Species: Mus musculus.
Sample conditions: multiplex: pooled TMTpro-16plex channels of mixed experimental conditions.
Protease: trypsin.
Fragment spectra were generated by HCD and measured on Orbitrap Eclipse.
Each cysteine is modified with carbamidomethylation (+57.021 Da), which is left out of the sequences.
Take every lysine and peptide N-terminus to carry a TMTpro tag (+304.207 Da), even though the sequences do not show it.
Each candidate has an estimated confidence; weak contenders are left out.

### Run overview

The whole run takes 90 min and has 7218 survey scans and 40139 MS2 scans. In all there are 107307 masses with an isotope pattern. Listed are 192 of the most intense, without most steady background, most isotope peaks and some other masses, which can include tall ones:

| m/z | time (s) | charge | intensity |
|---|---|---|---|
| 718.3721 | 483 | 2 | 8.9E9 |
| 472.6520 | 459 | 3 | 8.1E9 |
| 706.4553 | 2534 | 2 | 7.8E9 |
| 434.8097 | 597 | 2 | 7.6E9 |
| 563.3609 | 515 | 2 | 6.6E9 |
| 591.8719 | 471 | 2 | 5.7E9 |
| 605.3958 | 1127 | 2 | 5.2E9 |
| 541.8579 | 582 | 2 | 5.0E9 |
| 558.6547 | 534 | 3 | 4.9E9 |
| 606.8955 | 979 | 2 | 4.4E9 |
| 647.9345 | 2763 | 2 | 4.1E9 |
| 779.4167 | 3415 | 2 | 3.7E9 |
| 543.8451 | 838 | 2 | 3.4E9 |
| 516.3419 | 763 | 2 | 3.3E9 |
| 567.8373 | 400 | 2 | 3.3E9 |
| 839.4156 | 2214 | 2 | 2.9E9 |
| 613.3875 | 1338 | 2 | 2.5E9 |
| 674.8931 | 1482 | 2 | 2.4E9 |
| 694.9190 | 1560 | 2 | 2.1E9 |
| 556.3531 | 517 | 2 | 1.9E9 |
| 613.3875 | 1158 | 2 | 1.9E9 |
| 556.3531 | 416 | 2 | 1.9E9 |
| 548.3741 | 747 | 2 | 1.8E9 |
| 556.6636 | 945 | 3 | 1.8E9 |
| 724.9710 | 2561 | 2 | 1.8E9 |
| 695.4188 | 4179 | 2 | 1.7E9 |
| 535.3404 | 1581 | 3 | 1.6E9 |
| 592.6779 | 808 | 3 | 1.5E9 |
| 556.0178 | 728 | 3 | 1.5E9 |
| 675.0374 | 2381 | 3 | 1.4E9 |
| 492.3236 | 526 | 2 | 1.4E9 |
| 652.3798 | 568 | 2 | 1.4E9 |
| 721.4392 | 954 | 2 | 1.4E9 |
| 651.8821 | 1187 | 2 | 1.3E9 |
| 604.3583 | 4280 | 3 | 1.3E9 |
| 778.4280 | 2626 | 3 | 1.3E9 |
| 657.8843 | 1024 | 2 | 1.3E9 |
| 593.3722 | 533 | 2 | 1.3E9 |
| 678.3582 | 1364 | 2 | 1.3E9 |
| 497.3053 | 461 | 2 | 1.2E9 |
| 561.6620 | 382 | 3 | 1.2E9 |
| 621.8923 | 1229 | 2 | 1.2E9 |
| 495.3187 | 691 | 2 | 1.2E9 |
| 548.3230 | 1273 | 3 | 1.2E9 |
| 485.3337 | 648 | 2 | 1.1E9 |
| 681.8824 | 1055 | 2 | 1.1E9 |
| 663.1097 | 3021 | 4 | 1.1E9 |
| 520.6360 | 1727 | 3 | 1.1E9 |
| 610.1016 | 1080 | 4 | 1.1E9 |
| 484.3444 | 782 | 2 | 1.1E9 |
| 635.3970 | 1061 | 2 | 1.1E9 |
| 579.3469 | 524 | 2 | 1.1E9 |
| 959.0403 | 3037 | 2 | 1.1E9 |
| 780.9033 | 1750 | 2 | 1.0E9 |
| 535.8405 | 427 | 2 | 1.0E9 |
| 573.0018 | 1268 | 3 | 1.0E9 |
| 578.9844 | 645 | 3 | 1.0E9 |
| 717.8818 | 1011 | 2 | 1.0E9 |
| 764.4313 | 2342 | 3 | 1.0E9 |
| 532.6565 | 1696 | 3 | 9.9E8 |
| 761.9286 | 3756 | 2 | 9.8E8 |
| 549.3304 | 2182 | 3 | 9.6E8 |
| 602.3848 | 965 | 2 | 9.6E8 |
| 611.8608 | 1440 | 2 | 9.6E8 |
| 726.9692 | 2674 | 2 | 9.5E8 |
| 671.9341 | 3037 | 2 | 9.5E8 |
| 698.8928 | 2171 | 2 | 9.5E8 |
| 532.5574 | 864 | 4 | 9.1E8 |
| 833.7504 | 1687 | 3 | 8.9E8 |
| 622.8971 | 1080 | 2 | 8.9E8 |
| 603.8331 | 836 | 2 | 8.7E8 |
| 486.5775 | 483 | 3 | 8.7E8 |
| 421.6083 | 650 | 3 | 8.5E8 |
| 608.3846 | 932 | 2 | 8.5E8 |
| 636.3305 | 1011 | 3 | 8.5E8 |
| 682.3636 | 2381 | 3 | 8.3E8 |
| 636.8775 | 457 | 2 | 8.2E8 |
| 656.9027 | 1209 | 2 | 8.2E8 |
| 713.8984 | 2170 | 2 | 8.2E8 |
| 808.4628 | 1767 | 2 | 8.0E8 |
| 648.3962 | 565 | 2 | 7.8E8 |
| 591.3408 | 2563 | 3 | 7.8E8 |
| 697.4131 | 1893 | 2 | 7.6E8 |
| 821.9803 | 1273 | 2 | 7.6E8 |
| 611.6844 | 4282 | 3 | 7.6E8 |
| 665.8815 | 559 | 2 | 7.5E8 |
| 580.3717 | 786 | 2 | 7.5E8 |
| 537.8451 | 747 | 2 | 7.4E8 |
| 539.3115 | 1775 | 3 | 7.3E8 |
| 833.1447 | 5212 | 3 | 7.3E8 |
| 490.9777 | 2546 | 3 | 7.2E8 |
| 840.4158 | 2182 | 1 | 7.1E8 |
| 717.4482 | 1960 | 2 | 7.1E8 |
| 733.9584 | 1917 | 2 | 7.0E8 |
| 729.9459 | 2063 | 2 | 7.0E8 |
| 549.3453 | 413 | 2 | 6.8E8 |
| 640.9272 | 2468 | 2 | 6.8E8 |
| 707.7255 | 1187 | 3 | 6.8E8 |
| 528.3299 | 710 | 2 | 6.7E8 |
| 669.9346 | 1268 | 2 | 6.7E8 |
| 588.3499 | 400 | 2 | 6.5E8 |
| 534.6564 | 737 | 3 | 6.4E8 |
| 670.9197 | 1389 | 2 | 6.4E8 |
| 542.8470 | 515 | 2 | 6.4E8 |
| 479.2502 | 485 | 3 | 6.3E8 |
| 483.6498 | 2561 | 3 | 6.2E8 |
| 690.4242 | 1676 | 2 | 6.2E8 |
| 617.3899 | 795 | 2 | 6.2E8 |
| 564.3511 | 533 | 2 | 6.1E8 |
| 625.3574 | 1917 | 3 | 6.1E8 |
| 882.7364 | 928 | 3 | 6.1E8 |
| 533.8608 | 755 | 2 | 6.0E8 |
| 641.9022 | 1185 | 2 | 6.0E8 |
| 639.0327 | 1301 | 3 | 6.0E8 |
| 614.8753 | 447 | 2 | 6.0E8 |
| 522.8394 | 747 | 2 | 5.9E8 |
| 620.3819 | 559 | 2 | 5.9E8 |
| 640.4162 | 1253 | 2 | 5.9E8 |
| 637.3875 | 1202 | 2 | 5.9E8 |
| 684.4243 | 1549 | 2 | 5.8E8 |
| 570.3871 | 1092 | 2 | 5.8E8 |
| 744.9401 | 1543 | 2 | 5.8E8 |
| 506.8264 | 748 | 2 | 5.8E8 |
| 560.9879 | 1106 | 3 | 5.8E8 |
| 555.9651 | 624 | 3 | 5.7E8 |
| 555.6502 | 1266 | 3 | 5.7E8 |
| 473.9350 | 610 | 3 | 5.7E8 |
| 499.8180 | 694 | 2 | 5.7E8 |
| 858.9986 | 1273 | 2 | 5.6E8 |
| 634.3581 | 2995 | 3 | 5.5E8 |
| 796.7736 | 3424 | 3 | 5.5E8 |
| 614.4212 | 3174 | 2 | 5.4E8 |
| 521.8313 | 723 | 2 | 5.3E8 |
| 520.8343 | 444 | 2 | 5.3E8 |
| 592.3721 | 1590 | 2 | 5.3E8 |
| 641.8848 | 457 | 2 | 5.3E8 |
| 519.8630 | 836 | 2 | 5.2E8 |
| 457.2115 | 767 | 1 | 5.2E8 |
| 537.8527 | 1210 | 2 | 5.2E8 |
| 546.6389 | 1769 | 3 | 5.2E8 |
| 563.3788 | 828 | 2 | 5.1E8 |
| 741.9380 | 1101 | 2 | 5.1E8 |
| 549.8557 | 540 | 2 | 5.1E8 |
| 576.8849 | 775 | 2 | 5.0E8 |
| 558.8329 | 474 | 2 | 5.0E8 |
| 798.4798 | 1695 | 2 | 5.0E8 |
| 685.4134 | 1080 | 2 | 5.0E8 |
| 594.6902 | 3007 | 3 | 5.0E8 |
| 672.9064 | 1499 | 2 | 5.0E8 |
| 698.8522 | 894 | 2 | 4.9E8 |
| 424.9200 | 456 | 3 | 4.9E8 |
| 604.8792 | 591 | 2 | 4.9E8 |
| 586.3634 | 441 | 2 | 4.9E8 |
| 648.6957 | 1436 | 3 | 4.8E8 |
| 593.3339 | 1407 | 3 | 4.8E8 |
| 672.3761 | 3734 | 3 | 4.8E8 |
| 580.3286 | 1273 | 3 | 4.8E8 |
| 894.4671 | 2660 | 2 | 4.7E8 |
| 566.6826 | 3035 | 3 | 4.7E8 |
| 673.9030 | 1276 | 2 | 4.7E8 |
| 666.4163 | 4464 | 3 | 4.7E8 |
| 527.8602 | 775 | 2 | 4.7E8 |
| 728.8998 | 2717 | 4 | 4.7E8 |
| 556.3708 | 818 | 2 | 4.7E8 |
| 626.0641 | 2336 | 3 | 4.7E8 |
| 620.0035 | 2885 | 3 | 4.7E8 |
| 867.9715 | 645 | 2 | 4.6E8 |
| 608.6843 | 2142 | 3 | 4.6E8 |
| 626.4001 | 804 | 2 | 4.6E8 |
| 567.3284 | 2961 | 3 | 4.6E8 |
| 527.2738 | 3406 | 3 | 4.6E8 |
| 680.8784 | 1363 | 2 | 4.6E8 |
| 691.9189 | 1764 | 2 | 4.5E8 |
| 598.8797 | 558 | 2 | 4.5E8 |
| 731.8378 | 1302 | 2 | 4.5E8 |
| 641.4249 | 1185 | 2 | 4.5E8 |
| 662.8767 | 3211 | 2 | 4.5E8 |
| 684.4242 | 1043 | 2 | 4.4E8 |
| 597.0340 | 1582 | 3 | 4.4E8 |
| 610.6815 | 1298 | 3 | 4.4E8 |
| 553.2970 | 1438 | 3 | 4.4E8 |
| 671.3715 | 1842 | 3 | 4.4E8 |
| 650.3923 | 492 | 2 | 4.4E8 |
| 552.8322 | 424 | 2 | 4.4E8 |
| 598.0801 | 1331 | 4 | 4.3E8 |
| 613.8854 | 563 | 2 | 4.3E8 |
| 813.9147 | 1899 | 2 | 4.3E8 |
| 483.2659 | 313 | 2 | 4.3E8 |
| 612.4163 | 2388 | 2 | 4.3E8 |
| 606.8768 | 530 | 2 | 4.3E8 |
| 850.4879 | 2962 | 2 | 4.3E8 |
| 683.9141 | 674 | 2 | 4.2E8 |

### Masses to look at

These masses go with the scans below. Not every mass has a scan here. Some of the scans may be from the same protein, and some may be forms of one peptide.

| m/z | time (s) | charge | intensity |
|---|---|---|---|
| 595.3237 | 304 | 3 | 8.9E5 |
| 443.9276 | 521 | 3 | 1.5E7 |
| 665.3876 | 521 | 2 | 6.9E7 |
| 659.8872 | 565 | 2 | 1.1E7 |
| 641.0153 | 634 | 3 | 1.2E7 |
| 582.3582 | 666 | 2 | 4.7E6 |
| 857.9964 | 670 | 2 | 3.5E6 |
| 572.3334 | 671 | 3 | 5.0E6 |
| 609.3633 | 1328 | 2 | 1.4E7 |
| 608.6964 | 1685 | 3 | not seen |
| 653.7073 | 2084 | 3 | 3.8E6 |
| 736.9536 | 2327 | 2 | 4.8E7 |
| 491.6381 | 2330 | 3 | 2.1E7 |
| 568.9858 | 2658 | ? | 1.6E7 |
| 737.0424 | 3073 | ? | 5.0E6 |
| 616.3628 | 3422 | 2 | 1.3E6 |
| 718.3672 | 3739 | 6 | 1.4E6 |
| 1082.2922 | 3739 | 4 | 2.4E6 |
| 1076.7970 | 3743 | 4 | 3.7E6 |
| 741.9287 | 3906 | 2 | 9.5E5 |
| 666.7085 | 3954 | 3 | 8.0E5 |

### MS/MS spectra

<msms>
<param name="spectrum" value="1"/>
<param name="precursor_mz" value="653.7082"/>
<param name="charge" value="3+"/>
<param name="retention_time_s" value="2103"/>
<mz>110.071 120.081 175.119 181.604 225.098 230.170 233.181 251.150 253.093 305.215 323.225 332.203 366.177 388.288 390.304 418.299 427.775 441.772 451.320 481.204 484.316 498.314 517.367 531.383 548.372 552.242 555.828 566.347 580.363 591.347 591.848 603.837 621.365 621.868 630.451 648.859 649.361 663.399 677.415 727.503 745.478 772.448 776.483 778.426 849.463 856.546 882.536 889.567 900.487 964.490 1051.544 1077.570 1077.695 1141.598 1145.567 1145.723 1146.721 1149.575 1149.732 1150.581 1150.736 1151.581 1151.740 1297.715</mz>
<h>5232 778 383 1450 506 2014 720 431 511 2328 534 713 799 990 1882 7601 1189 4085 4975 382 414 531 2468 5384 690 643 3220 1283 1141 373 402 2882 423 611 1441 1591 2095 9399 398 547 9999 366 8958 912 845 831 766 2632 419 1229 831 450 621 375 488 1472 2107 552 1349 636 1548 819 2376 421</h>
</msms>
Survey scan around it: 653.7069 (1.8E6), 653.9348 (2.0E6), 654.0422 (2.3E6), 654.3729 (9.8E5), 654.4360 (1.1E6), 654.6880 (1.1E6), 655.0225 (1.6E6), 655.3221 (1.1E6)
ID: no reliable match

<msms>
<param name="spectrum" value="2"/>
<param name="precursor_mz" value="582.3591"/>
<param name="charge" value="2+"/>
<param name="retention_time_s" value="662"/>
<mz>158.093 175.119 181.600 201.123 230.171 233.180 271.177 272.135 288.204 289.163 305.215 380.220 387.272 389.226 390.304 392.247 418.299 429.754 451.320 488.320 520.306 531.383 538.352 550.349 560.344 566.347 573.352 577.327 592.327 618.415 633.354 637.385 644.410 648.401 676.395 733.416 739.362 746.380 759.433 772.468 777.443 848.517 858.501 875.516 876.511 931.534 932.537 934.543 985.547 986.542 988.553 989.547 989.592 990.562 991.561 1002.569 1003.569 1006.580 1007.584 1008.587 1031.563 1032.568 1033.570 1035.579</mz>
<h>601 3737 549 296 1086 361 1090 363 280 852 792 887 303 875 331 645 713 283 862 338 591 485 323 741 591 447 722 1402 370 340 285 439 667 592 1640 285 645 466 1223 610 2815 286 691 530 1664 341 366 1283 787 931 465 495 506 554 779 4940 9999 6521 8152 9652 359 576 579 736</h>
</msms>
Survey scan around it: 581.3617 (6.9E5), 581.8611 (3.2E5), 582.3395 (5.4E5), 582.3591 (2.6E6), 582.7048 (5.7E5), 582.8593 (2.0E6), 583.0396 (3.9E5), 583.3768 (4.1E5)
ID: SQGVTVLR (confidence 0.99)
Ion assignments:
m/z 158.093: y1-NH3
m/z 175.119: y1
m/z 271.177: y2-NH3
m/z 288.204: y2
m/z 305.215: intact tag
m/z 387.272: y3
m/z 392.247: b1
m/z 488.320: y4
m/z 520.306: b2
m/z 573.352: parent-H2O^2
m/z 577.327: b3
m/z 644.410: y6
m/z 648.401: a4
m/z 676.395: b4
m/z 759.433: b5-H2O
m/z 772.468: y7
m/z 777.443: b5
m/z 848.517: a6
m/z 858.501: b6-H2O
m/z 876.511: b6
m/z 989.592: b7

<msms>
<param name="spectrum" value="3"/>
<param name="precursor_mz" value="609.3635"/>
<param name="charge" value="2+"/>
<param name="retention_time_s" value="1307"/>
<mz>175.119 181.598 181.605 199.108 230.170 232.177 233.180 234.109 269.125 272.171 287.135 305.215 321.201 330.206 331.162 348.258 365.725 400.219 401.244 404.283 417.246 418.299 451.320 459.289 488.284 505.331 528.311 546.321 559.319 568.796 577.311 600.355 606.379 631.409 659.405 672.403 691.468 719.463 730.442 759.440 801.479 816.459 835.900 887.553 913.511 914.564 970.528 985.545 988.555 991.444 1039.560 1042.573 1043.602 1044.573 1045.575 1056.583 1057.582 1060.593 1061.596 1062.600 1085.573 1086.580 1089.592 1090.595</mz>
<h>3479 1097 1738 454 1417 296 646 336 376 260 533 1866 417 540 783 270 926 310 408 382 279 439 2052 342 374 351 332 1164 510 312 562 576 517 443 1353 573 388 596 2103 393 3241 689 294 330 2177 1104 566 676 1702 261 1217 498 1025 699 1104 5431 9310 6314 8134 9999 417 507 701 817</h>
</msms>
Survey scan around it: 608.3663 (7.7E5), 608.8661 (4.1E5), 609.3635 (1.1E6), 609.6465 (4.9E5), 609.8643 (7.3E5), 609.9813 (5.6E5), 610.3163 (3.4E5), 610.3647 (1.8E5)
ID: PGSLAALER (confidence 0.99)
Ion assignments:
m/z 175.119: y1
m/z 287.135: y2-NH3
m/z 305.215: intact tag
m/z 400.219: y3-NH3
m/z 417.246: y3
m/z 459.289: b2
m/z 488.284: y4
m/z 528.311: b3-H2O
m/z 546.321: b3
m/z 559.319: y5
m/z 600.355: parent-H2O^2
m/z 631.409: a4
m/z 659.405: b4
m/z 672.403: y6
m/z 730.442: b5
m/z 759.440: y7
m/z 801.479: b6
m/z 816.459: y8
m/z 914.564: b7
m/z 1043.602: b8

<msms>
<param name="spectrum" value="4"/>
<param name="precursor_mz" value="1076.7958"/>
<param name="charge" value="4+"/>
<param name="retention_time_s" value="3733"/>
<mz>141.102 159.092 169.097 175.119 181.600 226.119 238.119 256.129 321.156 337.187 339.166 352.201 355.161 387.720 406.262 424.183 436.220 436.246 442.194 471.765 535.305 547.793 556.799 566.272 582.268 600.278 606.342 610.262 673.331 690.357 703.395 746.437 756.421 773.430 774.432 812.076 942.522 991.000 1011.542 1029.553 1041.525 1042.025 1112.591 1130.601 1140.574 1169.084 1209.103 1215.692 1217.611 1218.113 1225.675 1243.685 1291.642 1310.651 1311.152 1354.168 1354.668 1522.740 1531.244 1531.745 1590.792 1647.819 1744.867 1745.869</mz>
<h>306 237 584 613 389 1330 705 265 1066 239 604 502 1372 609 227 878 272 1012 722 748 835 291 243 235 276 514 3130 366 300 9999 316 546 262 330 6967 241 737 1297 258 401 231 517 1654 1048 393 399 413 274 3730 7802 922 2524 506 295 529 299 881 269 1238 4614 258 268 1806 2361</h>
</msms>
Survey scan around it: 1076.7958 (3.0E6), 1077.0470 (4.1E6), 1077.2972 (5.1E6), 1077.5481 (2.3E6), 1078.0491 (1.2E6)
ID: TEAPAPASTIPQESWPGPTTPSPTSRPPWAVDPAFAER (confidence 0.90)
Ion assignments:
m/z 141.102: internal-AP-CO
m/z 159.092: imm W
m/z 169.097: internal-AP
m/z 175.119: y1
m/z 226.119: internal-PQ
m/z 238.119: internal-PAS-H2O
m/z 256.129: internal-PAS
m/z 337.187: internal-APAP
m/z 355.161: internal-PQE
m/z 406.262: b1
m/z 442.194: internal-PQES
m/z 535.305: b2
m/z 606.342: b3
m/z 673.331: y6-NH3
m/z 690.357: y6
m/z 703.395: b4
m/z 746.437: a5
m/z 756.421: b5-H2O
m/z 774.432: b5
m/z 812.076: y23^3
m/z 942.522: b7
m/z 991.000: y18^2
m/z 1011.542: b8-H2O
m/z 1029.553: b8
m/z 1041.525: y19^2
m/z 1042.025: y19^2 13C
m/z 1112.591: b9-H2O
m/z 1130.601: b9
m/z 1140.574: y21^2
m/z 1169.084: y22^2
m/z 1209.103: y23-NH3^2
m/z 1215.692: a10
m/z 1217.611: y23^2
m/z 1218.113: y23^2 13C
m/z 1225.675: b10-H2O
m/z 1243.685: b10
m/z 1310.651: y24^2
m/z 1311.152: y24^2 13C
m/z 1354.168: y25^2
m/z 1354.668: y25^2 13C
m/z 1522.740: y28-NH3^2
m/z 1531.244: y28^2

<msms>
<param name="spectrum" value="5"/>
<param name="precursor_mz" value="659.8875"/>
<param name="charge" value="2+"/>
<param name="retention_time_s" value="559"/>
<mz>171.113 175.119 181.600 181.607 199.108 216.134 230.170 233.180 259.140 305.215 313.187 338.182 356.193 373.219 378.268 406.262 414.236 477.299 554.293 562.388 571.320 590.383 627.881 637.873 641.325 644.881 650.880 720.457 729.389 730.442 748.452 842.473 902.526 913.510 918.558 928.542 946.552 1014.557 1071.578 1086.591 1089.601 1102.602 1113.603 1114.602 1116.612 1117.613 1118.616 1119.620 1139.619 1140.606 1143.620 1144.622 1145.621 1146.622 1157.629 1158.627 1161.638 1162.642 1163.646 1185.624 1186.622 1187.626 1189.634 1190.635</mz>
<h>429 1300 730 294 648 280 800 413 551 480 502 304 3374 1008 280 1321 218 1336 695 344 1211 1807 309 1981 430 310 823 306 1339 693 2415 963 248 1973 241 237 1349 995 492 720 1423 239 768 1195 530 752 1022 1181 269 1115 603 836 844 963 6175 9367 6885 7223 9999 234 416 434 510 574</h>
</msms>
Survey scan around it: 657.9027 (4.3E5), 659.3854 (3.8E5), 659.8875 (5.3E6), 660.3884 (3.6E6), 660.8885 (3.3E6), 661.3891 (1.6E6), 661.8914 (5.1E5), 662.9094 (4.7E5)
ID: TALASPTPTR (confidence 0.99)
Ion assignments:
m/z 175.119: y1
m/z 259.140: y2-NH3
m/z 305.215: intact tag
m/z 356.193: y3-NH3
m/z 373.219: y3
m/z 378.268: a1
m/z 406.262: b1
m/z 477.299: b2
m/z 554.293: y5-NH3
m/z 562.388: a3
m/z 571.320: y5
m/z 590.383: b3
m/z 641.325: y6-NH3
m/z 650.880: parent-H2O^2
m/z 720.457: a5
m/z 729.389: y7
m/z 730.442: b5-H2O
m/z 748.452: b5
m/z 842.473: y8
m/z 913.510: y9
m/z 918.558: a7
m/z 928.542: b7-H2O
m/z 946.552: b7

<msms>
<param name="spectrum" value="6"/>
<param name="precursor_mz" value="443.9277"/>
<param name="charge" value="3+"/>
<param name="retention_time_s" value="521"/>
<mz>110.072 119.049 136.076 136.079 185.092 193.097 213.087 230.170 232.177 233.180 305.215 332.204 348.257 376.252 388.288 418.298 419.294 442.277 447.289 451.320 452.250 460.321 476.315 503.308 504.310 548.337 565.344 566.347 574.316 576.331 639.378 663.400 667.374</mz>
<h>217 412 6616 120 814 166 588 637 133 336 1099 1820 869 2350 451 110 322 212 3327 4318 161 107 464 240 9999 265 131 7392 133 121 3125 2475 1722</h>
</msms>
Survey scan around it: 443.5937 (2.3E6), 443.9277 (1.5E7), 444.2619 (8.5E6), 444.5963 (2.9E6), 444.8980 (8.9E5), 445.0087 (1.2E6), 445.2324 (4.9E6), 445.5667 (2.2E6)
ID: AAGYPDK (confidence 0.99)
Ion assignments:
m/z 136.076: imm Y
m/z 185.092: internal-PD-CO
m/z 213.087: internal-PD
m/z 305.215: intact tag
m/z 332.204: y3^2
m/z 348.257: a1
m/z 376.252: b1
m/z 419.294: a2
m/z 447.289: b2
m/z 451.320: y1
m/z 476.315: a3
m/z 504.310: b3
m/z 548.337: y2-H2O
m/z 566.347: y2
m/z 639.378: a4
m/z 663.400: y3
m/z 667.374: b4

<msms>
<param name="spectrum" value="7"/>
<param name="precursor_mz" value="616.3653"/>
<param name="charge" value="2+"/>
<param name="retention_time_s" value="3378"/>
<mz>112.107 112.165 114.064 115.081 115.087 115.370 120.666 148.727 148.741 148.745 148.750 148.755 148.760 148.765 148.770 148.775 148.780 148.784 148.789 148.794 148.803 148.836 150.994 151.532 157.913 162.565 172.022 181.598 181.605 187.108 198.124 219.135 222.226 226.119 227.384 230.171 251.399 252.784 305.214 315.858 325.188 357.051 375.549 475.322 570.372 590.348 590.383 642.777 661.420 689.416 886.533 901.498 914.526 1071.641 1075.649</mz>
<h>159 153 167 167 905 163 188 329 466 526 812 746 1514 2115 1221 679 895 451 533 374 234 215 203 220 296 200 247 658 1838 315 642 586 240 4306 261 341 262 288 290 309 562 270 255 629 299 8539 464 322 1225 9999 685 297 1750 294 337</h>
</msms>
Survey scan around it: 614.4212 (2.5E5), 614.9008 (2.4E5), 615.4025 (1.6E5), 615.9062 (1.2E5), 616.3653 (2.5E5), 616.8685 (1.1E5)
ID: GLDVPQVSL (confidence 0.90)
Ion assignments:
m/z 187.108: internal-VS
m/z 198.124: internal-PQ-CO
m/z 219.135: y2
m/z 226.119: internal-PQ
m/z 305.214: intact tag
m/z 325.188: internal-VPQ
m/z 475.322: b2
m/z 590.348: b3
m/z 661.420: a4
m/z 689.416: b4
m/z 886.533: a6
m/z 914.526: b6

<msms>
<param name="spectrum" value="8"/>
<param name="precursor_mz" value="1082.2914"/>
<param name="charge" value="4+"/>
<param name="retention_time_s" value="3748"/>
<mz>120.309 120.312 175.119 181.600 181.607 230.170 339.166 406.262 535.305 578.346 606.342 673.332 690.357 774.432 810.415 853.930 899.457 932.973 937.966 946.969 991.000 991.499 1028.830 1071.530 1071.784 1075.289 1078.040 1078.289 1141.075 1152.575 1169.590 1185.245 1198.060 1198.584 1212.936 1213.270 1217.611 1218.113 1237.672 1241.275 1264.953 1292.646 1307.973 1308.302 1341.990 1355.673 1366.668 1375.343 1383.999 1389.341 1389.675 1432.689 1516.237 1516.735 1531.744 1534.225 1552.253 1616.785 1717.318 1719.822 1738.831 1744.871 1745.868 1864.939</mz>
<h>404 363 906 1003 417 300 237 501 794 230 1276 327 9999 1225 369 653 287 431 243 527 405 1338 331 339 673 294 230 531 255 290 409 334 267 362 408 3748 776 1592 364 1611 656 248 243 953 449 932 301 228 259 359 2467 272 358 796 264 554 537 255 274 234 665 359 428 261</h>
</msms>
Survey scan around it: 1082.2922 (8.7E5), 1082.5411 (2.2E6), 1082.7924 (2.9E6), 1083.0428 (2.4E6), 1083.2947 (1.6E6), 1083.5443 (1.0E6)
ID: no peptide assigned

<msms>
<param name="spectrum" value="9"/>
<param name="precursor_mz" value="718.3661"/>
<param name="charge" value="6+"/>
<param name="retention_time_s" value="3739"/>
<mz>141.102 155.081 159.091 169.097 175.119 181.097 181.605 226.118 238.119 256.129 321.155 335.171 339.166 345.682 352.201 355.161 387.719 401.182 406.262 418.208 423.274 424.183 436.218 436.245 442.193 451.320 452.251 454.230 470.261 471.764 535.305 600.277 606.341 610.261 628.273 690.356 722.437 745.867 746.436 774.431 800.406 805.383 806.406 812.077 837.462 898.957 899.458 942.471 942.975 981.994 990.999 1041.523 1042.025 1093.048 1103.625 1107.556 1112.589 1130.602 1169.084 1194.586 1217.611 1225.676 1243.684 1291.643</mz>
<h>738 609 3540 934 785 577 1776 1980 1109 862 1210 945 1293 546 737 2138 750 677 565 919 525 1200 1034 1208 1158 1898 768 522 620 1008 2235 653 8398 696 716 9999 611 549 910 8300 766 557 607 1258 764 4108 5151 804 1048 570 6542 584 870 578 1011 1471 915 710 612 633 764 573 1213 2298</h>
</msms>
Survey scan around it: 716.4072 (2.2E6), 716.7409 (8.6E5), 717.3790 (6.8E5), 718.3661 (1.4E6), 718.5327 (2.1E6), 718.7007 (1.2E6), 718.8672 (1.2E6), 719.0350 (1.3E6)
ID: TEAPAPASTIPQESWPGPTTPSPTSRPPWAVDPAFAER picked at isotope +1 (confidence 0.85)
Ion assignments:
m/z 141.102: internal-AP-CO
m/z 155.081: internal-PG
m/z 159.091: imm W
m/z 169.097: internal-AP
m/z 175.119: y1
m/z 226.118: internal-PQ
m/z 238.119: internal-PAS-H2O
m/z 256.129: internal-PAS
m/z 345.682: y6^2
m/z 355.161: internal-PQE
m/z 406.262: b1
m/z 442.193: internal-PQES
m/z 454.230: internal-PGPTT
m/z 470.261: internal-PASTI
m/z 535.305: b2
m/z 606.341: b3
m/z 628.273: internal-PQESW
m/z 690.356: y6
m/z 746.436: a5
m/z 774.431: b5
m/z 805.383: y7
m/z 812.077: y23^3
m/z 898.957: y16^2
m/z 899.458: y16^2 13C
m/z 942.471: y17^2
m/z 942.975: y17^2 13C
m/z 981.994: y18-H2O^2
m/z 990.999: y18^2
m/z 1041.523: y19^2
m/z 1042.025: y19^2 13C
m/z 1112.589: b9-H2O
m/z 1130.602: b9
m/z 1169.084: y22^2
m/z 1217.611: y23^2
m/z 1225.676: b10-H2O
m/z 1243.684: b10

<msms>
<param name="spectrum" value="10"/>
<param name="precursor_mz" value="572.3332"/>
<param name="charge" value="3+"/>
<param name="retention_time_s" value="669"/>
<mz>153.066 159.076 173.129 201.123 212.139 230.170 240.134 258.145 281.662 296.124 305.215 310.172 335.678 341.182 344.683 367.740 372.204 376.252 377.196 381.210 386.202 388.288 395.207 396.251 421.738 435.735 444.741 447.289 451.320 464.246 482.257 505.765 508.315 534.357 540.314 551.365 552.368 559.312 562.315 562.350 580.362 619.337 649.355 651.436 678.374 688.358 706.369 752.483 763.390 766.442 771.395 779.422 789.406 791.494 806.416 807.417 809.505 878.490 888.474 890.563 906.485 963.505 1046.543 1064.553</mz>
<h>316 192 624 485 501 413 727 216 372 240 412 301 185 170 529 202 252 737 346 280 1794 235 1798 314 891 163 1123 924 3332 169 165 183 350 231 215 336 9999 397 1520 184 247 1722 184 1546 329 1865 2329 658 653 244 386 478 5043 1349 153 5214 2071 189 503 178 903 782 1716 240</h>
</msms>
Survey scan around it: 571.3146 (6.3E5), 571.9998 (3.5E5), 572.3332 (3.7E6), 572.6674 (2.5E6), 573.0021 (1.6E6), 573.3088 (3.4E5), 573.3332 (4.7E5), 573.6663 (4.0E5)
ID: AADGSTVGTVTK (confidence 0.99)
Ion assignments:
m/z 159.076: internal-GT
m/z 173.129: internal-TV-CO
m/z 201.123: internal-TV
m/z 240.134: internal-TVG-H2O
m/z 258.145: internal-TVG
m/z 305.215: intact tag
m/z 367.740: y4-H2O^2
m/z 376.252: b1
m/z 396.251: y5-H2O^2
m/z 447.289: b2
m/z 451.320: y1
m/z 534.357: y2-H2O
m/z 540.314: y8-NH3^2
m/z 552.368: y2
m/z 562.315: b3
m/z 619.337: b4
m/z 651.436: y3
m/z 678.374: a5
m/z 688.358: b5-H2O
m/z 706.369: b5
m/z 752.483: y4
m/z 779.422: a6
m/z 789.406: b6-H2O
m/z 791.494: y5-H2O
m/z 807.417: b6
m/z 809.505: y5
m/z 878.490: a7
m/z 888.474: b7-H2O
m/z 890.563: y6-H2O
m/z 906.485: b7
m/z 963.505: b8
m/z 1046.543: b9-H2O
m/z 1064.553: b9

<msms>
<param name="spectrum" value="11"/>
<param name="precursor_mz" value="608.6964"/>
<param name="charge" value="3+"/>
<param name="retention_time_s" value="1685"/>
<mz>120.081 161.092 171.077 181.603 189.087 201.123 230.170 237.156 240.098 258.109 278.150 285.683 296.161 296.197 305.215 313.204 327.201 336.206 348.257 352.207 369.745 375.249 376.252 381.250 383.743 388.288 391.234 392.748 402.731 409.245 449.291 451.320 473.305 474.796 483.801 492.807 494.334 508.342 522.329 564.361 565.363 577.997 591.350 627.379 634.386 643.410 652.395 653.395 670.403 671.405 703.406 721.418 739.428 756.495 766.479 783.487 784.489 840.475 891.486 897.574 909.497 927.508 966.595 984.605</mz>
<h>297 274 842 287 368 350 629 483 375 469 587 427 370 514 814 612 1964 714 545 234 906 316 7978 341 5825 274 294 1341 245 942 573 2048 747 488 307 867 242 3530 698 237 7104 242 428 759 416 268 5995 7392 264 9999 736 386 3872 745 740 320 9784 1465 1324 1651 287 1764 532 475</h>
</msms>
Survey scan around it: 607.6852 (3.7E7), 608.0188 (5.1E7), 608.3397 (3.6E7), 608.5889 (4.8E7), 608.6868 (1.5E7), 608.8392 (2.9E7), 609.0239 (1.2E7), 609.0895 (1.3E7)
ID: APPTLLSTSSGGK (confidence 0.99)
Ion assignments:
m/z 161.092: internal-ST-CO
m/z 171.077: internal-ST-H2O
m/z 189.087: internal-ST
m/z 201.123: internal-LS
m/z 278.150: internal-PPT-H2O
m/z 296.161: internal-PPT
m/z 305.215: intact tag
m/z 348.257: a1
m/z 376.252: b1
m/z 409.245: internal-PPTL
m/z 451.320: y1
m/z 473.305: b2
m/z 508.342: y2
m/z 522.329: internal-PPTLL
m/z 565.363: y3
m/z 634.386: y4-H2O
m/z 643.410: a4
m/z 652.395: y4
m/z 653.395: b4-H2O
m/z 671.405: b4
m/z 721.418: y5-H2O
m/z 739.428: y5
m/z 756.495: a5
m/z 766.479: b5-H2O
m/z 784.489: b5
m/z 840.475: y6
m/z 897.574: b6
m/z 909.497: y7-H2O
m/z 927.508: y7
m/z 966.595: b7-H2O
m/z 984.605: b7

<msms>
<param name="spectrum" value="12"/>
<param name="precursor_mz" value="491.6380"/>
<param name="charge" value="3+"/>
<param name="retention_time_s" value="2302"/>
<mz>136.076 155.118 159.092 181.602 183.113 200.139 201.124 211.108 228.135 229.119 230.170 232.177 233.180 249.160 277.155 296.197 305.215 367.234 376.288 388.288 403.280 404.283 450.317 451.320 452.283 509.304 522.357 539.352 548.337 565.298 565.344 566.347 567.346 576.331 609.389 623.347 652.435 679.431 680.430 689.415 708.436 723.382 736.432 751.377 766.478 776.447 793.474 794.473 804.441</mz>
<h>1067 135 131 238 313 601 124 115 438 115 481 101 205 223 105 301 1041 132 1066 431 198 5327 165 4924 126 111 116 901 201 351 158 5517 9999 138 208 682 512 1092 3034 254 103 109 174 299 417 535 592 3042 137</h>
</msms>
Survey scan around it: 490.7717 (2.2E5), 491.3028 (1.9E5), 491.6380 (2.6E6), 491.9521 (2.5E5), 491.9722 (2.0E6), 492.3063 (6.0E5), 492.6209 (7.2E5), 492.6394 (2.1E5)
ID: VYINLDK (confidence 0.98)
Ion assignments:
m/z 136.076: imm Y
m/z 200.139: internal-IN-CO
m/z 201.124: internal-LD-CO
m/z 228.135: internal-IN
m/z 229.119: internal-LD
m/z 249.160: internal-YI-CO
m/z 277.155: internal-YI
m/z 305.215: intact tag
m/z 376.288: a1
m/z 404.283: b1
m/z 451.320: y1
m/z 539.352: a2
m/z 548.337: y2-H2O
m/z 566.347: y2
m/z 567.346: b2
m/z 652.435: a3
m/z 679.431: y3
m/z 680.430: b3
m/z 766.478: a4
m/z 793.474: y4
m/z 794.473: b4

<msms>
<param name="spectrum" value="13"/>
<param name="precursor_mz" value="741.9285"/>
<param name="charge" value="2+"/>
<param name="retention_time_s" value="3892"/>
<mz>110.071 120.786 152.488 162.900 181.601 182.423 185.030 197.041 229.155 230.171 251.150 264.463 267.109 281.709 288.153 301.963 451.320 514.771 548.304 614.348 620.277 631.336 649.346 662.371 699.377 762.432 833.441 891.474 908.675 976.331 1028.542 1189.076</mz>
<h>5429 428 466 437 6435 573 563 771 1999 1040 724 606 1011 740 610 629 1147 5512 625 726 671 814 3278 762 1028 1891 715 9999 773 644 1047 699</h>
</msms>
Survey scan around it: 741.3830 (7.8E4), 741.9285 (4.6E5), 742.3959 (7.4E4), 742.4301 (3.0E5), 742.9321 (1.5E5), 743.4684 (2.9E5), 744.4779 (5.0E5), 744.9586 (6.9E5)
ID: ENTIEHLLPL (confidence 0.99)
Ion assignments:
m/z 110.071: imm H
m/z 229.155: y2
m/z 251.150: internal-HL
m/z 267.109: internal-EH
m/z 514.771: b6^2
m/z 548.304: b2
m/z 631.336: b3-H2O
m/z 649.346: b3
m/z 762.432: b4
m/z 891.474: b5
m/z 1028.542: b6

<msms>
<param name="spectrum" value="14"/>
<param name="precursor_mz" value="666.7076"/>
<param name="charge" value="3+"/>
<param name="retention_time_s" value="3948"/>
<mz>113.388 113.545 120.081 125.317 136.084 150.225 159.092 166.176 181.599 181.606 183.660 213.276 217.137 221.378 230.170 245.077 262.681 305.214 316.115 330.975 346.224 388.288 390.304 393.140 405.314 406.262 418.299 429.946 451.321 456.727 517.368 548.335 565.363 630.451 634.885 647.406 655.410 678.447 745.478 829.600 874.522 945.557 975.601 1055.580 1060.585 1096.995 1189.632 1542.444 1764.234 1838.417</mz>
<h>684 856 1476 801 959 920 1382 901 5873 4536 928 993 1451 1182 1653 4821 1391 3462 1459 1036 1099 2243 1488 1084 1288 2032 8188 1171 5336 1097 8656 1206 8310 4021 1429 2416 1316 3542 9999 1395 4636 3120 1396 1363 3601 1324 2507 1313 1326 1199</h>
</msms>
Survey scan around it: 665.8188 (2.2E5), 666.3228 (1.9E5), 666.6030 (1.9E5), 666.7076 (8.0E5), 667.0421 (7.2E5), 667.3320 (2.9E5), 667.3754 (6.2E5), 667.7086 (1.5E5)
ID: LVLDEADEMLNK (confidence 0.99)
Ion assignments:
m/z 245.077: internal-DE
m/z 305.214: intact tag
m/z 316.115: internal-DEA
m/z 390.304: a1
m/z 418.299: b1
m/z 451.321: y1
m/z 517.368: b2
m/z 548.335: y2-NH3
m/z 565.363: y2
m/z 630.451: b3
m/z 678.447: y3
m/z 745.478: b4
m/z 874.522: b5
m/z 945.557: b6
m/z 1060.585: b7
m/z 1189.632: b8

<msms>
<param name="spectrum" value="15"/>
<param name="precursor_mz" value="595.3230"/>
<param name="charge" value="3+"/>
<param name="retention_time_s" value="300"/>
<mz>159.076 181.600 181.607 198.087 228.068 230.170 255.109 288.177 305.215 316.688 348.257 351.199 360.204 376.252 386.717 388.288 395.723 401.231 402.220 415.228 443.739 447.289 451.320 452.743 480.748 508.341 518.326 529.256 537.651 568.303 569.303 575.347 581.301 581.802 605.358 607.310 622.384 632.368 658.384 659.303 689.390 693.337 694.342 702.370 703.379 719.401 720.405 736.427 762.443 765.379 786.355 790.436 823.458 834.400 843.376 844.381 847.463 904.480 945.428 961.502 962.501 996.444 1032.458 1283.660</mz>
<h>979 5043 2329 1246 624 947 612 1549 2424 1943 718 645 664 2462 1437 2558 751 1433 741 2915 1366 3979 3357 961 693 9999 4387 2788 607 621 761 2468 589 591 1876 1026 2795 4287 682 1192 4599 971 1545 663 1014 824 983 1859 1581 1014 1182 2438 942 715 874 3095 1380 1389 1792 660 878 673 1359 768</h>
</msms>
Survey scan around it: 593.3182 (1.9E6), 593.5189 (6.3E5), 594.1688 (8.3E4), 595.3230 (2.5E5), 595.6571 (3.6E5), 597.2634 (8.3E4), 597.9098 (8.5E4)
ID: AAAGGGTGGGSNNGK (confidence 0.99)
Ion assignments:
m/z 159.076: internal-GT
m/z 305.215: intact tag
m/z 348.257: a1
m/z 360.204: y4-NH3^2
m/z 376.252: b1
m/z 447.289: b2
m/z 451.320: y1
m/z 508.341: y2
m/z 518.326: b3
m/z 575.347: b4
m/z 605.358: y3-NH3
m/z 622.384: y3
m/z 632.368: b5
m/z 689.390: b6
m/z 719.401: y4-NH3
m/z 736.427: y4
m/z 762.443: a7
m/z 790.436: b7
m/z 823.458: y5
m/z 847.463: b8
m/z 904.480: b9
m/z 961.502: b10

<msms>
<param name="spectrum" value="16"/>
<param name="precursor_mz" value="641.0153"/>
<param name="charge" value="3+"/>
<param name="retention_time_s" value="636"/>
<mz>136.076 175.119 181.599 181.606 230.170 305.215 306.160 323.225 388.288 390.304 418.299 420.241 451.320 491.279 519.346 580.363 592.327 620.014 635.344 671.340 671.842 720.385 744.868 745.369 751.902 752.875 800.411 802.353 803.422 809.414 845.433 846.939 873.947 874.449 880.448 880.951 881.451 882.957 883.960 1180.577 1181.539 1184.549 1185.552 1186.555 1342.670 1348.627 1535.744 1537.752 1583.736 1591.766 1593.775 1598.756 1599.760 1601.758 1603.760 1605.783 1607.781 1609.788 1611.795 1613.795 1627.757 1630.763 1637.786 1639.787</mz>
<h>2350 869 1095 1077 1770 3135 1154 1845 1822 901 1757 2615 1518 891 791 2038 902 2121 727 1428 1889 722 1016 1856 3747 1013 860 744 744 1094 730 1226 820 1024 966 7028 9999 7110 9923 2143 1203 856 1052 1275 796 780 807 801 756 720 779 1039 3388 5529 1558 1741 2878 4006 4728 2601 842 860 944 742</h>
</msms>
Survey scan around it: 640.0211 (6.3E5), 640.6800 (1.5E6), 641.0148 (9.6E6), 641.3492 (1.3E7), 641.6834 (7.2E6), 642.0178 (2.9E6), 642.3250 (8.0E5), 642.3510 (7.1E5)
ID: ITHTGQVYDEK and a sodium ion in place of a proton (+21.982 Da), position not fixed by the fragments (confidence 0.40)
Ion assignments:
m/z 136.076: imm Y
m/z 305.215: intact tag
m/z 390.304: a1
m/z 418.299: b1
m/z 451.320: y1
m/z 519.346: b2
m/z 580.363: y2
m/z 635.344: parent-NH3^3
m/z 671.340: b9^2
m/z 671.842: b9^2 13C

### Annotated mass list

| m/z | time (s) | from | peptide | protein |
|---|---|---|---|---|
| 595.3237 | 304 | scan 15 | AAAGGGTGGGSNNGK | Pdlim7 |
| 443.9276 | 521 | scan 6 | AAGYPDK | Eno3 |
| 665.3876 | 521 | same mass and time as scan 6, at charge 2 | AAGYPDK | Eno3 |
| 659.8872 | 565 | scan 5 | TALASPTPTR | Smtn |
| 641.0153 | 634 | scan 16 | ITHTGQVYDEK + a sodium ion in place of a proton (+21.982 Da) (site open) (only a guess) | Ndufs6, if the peptide is right |
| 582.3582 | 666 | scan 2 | SQGVTVLR | Amacr |
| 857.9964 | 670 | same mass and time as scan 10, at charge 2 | AADGSTVGTVTK | Smtn |
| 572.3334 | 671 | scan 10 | AADGSTVGTVTK | Smtn |
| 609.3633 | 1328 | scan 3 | PGSLAALER | Smtn |
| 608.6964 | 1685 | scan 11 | APPTLLSTSSGGK | Smtn |
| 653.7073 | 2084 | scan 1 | unlabelled | - |
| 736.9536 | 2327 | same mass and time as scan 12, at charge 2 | VYINLDK | Ndufs6 |
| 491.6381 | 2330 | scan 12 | VYINLDK | Ndufs6 |
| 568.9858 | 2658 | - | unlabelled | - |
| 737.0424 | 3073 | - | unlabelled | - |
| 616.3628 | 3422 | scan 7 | GLDVPQVSL | Eif4a3 |
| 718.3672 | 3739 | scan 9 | TEAPAPASTIPQESWPGPTTPSPTSRPPWAVDPAFAER picked at isotope +1 | Pdlim7 |
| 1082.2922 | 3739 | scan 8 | unlabelled | - |
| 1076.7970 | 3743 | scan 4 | TEAPAPASTIPQESWPGPTTPSPTSRPPWAVDPAFAER | Pdlim7 |
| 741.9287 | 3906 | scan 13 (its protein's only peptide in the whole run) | ENTIEHLLPL | Ppp2r1b (rests on one peptide) |
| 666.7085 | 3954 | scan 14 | LVLDEADEMLNK | Eif4a3 |

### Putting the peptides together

- Scans 3, 5, 10 and 11: 4 peptides of Smoothelin (Smtn, Q921U8). These scans cover residues 353-362, 492-504, 655-666 and 738-746 of its 923 residues.
- Scans 4, 9 and 15: 2 peptides of PDZ and LIM domain protein 7 (Pdlim7, Q3TJD7). These scans cover residues 196-233 and 264-278 of its 457 residues.
- Scans 7 and 14: 2 peptides of Eukaryotic initiation factor 4A-III (Eif4a3, Q91VC3). These scans cover residues 184-195 and 340-348 of its 411 residues.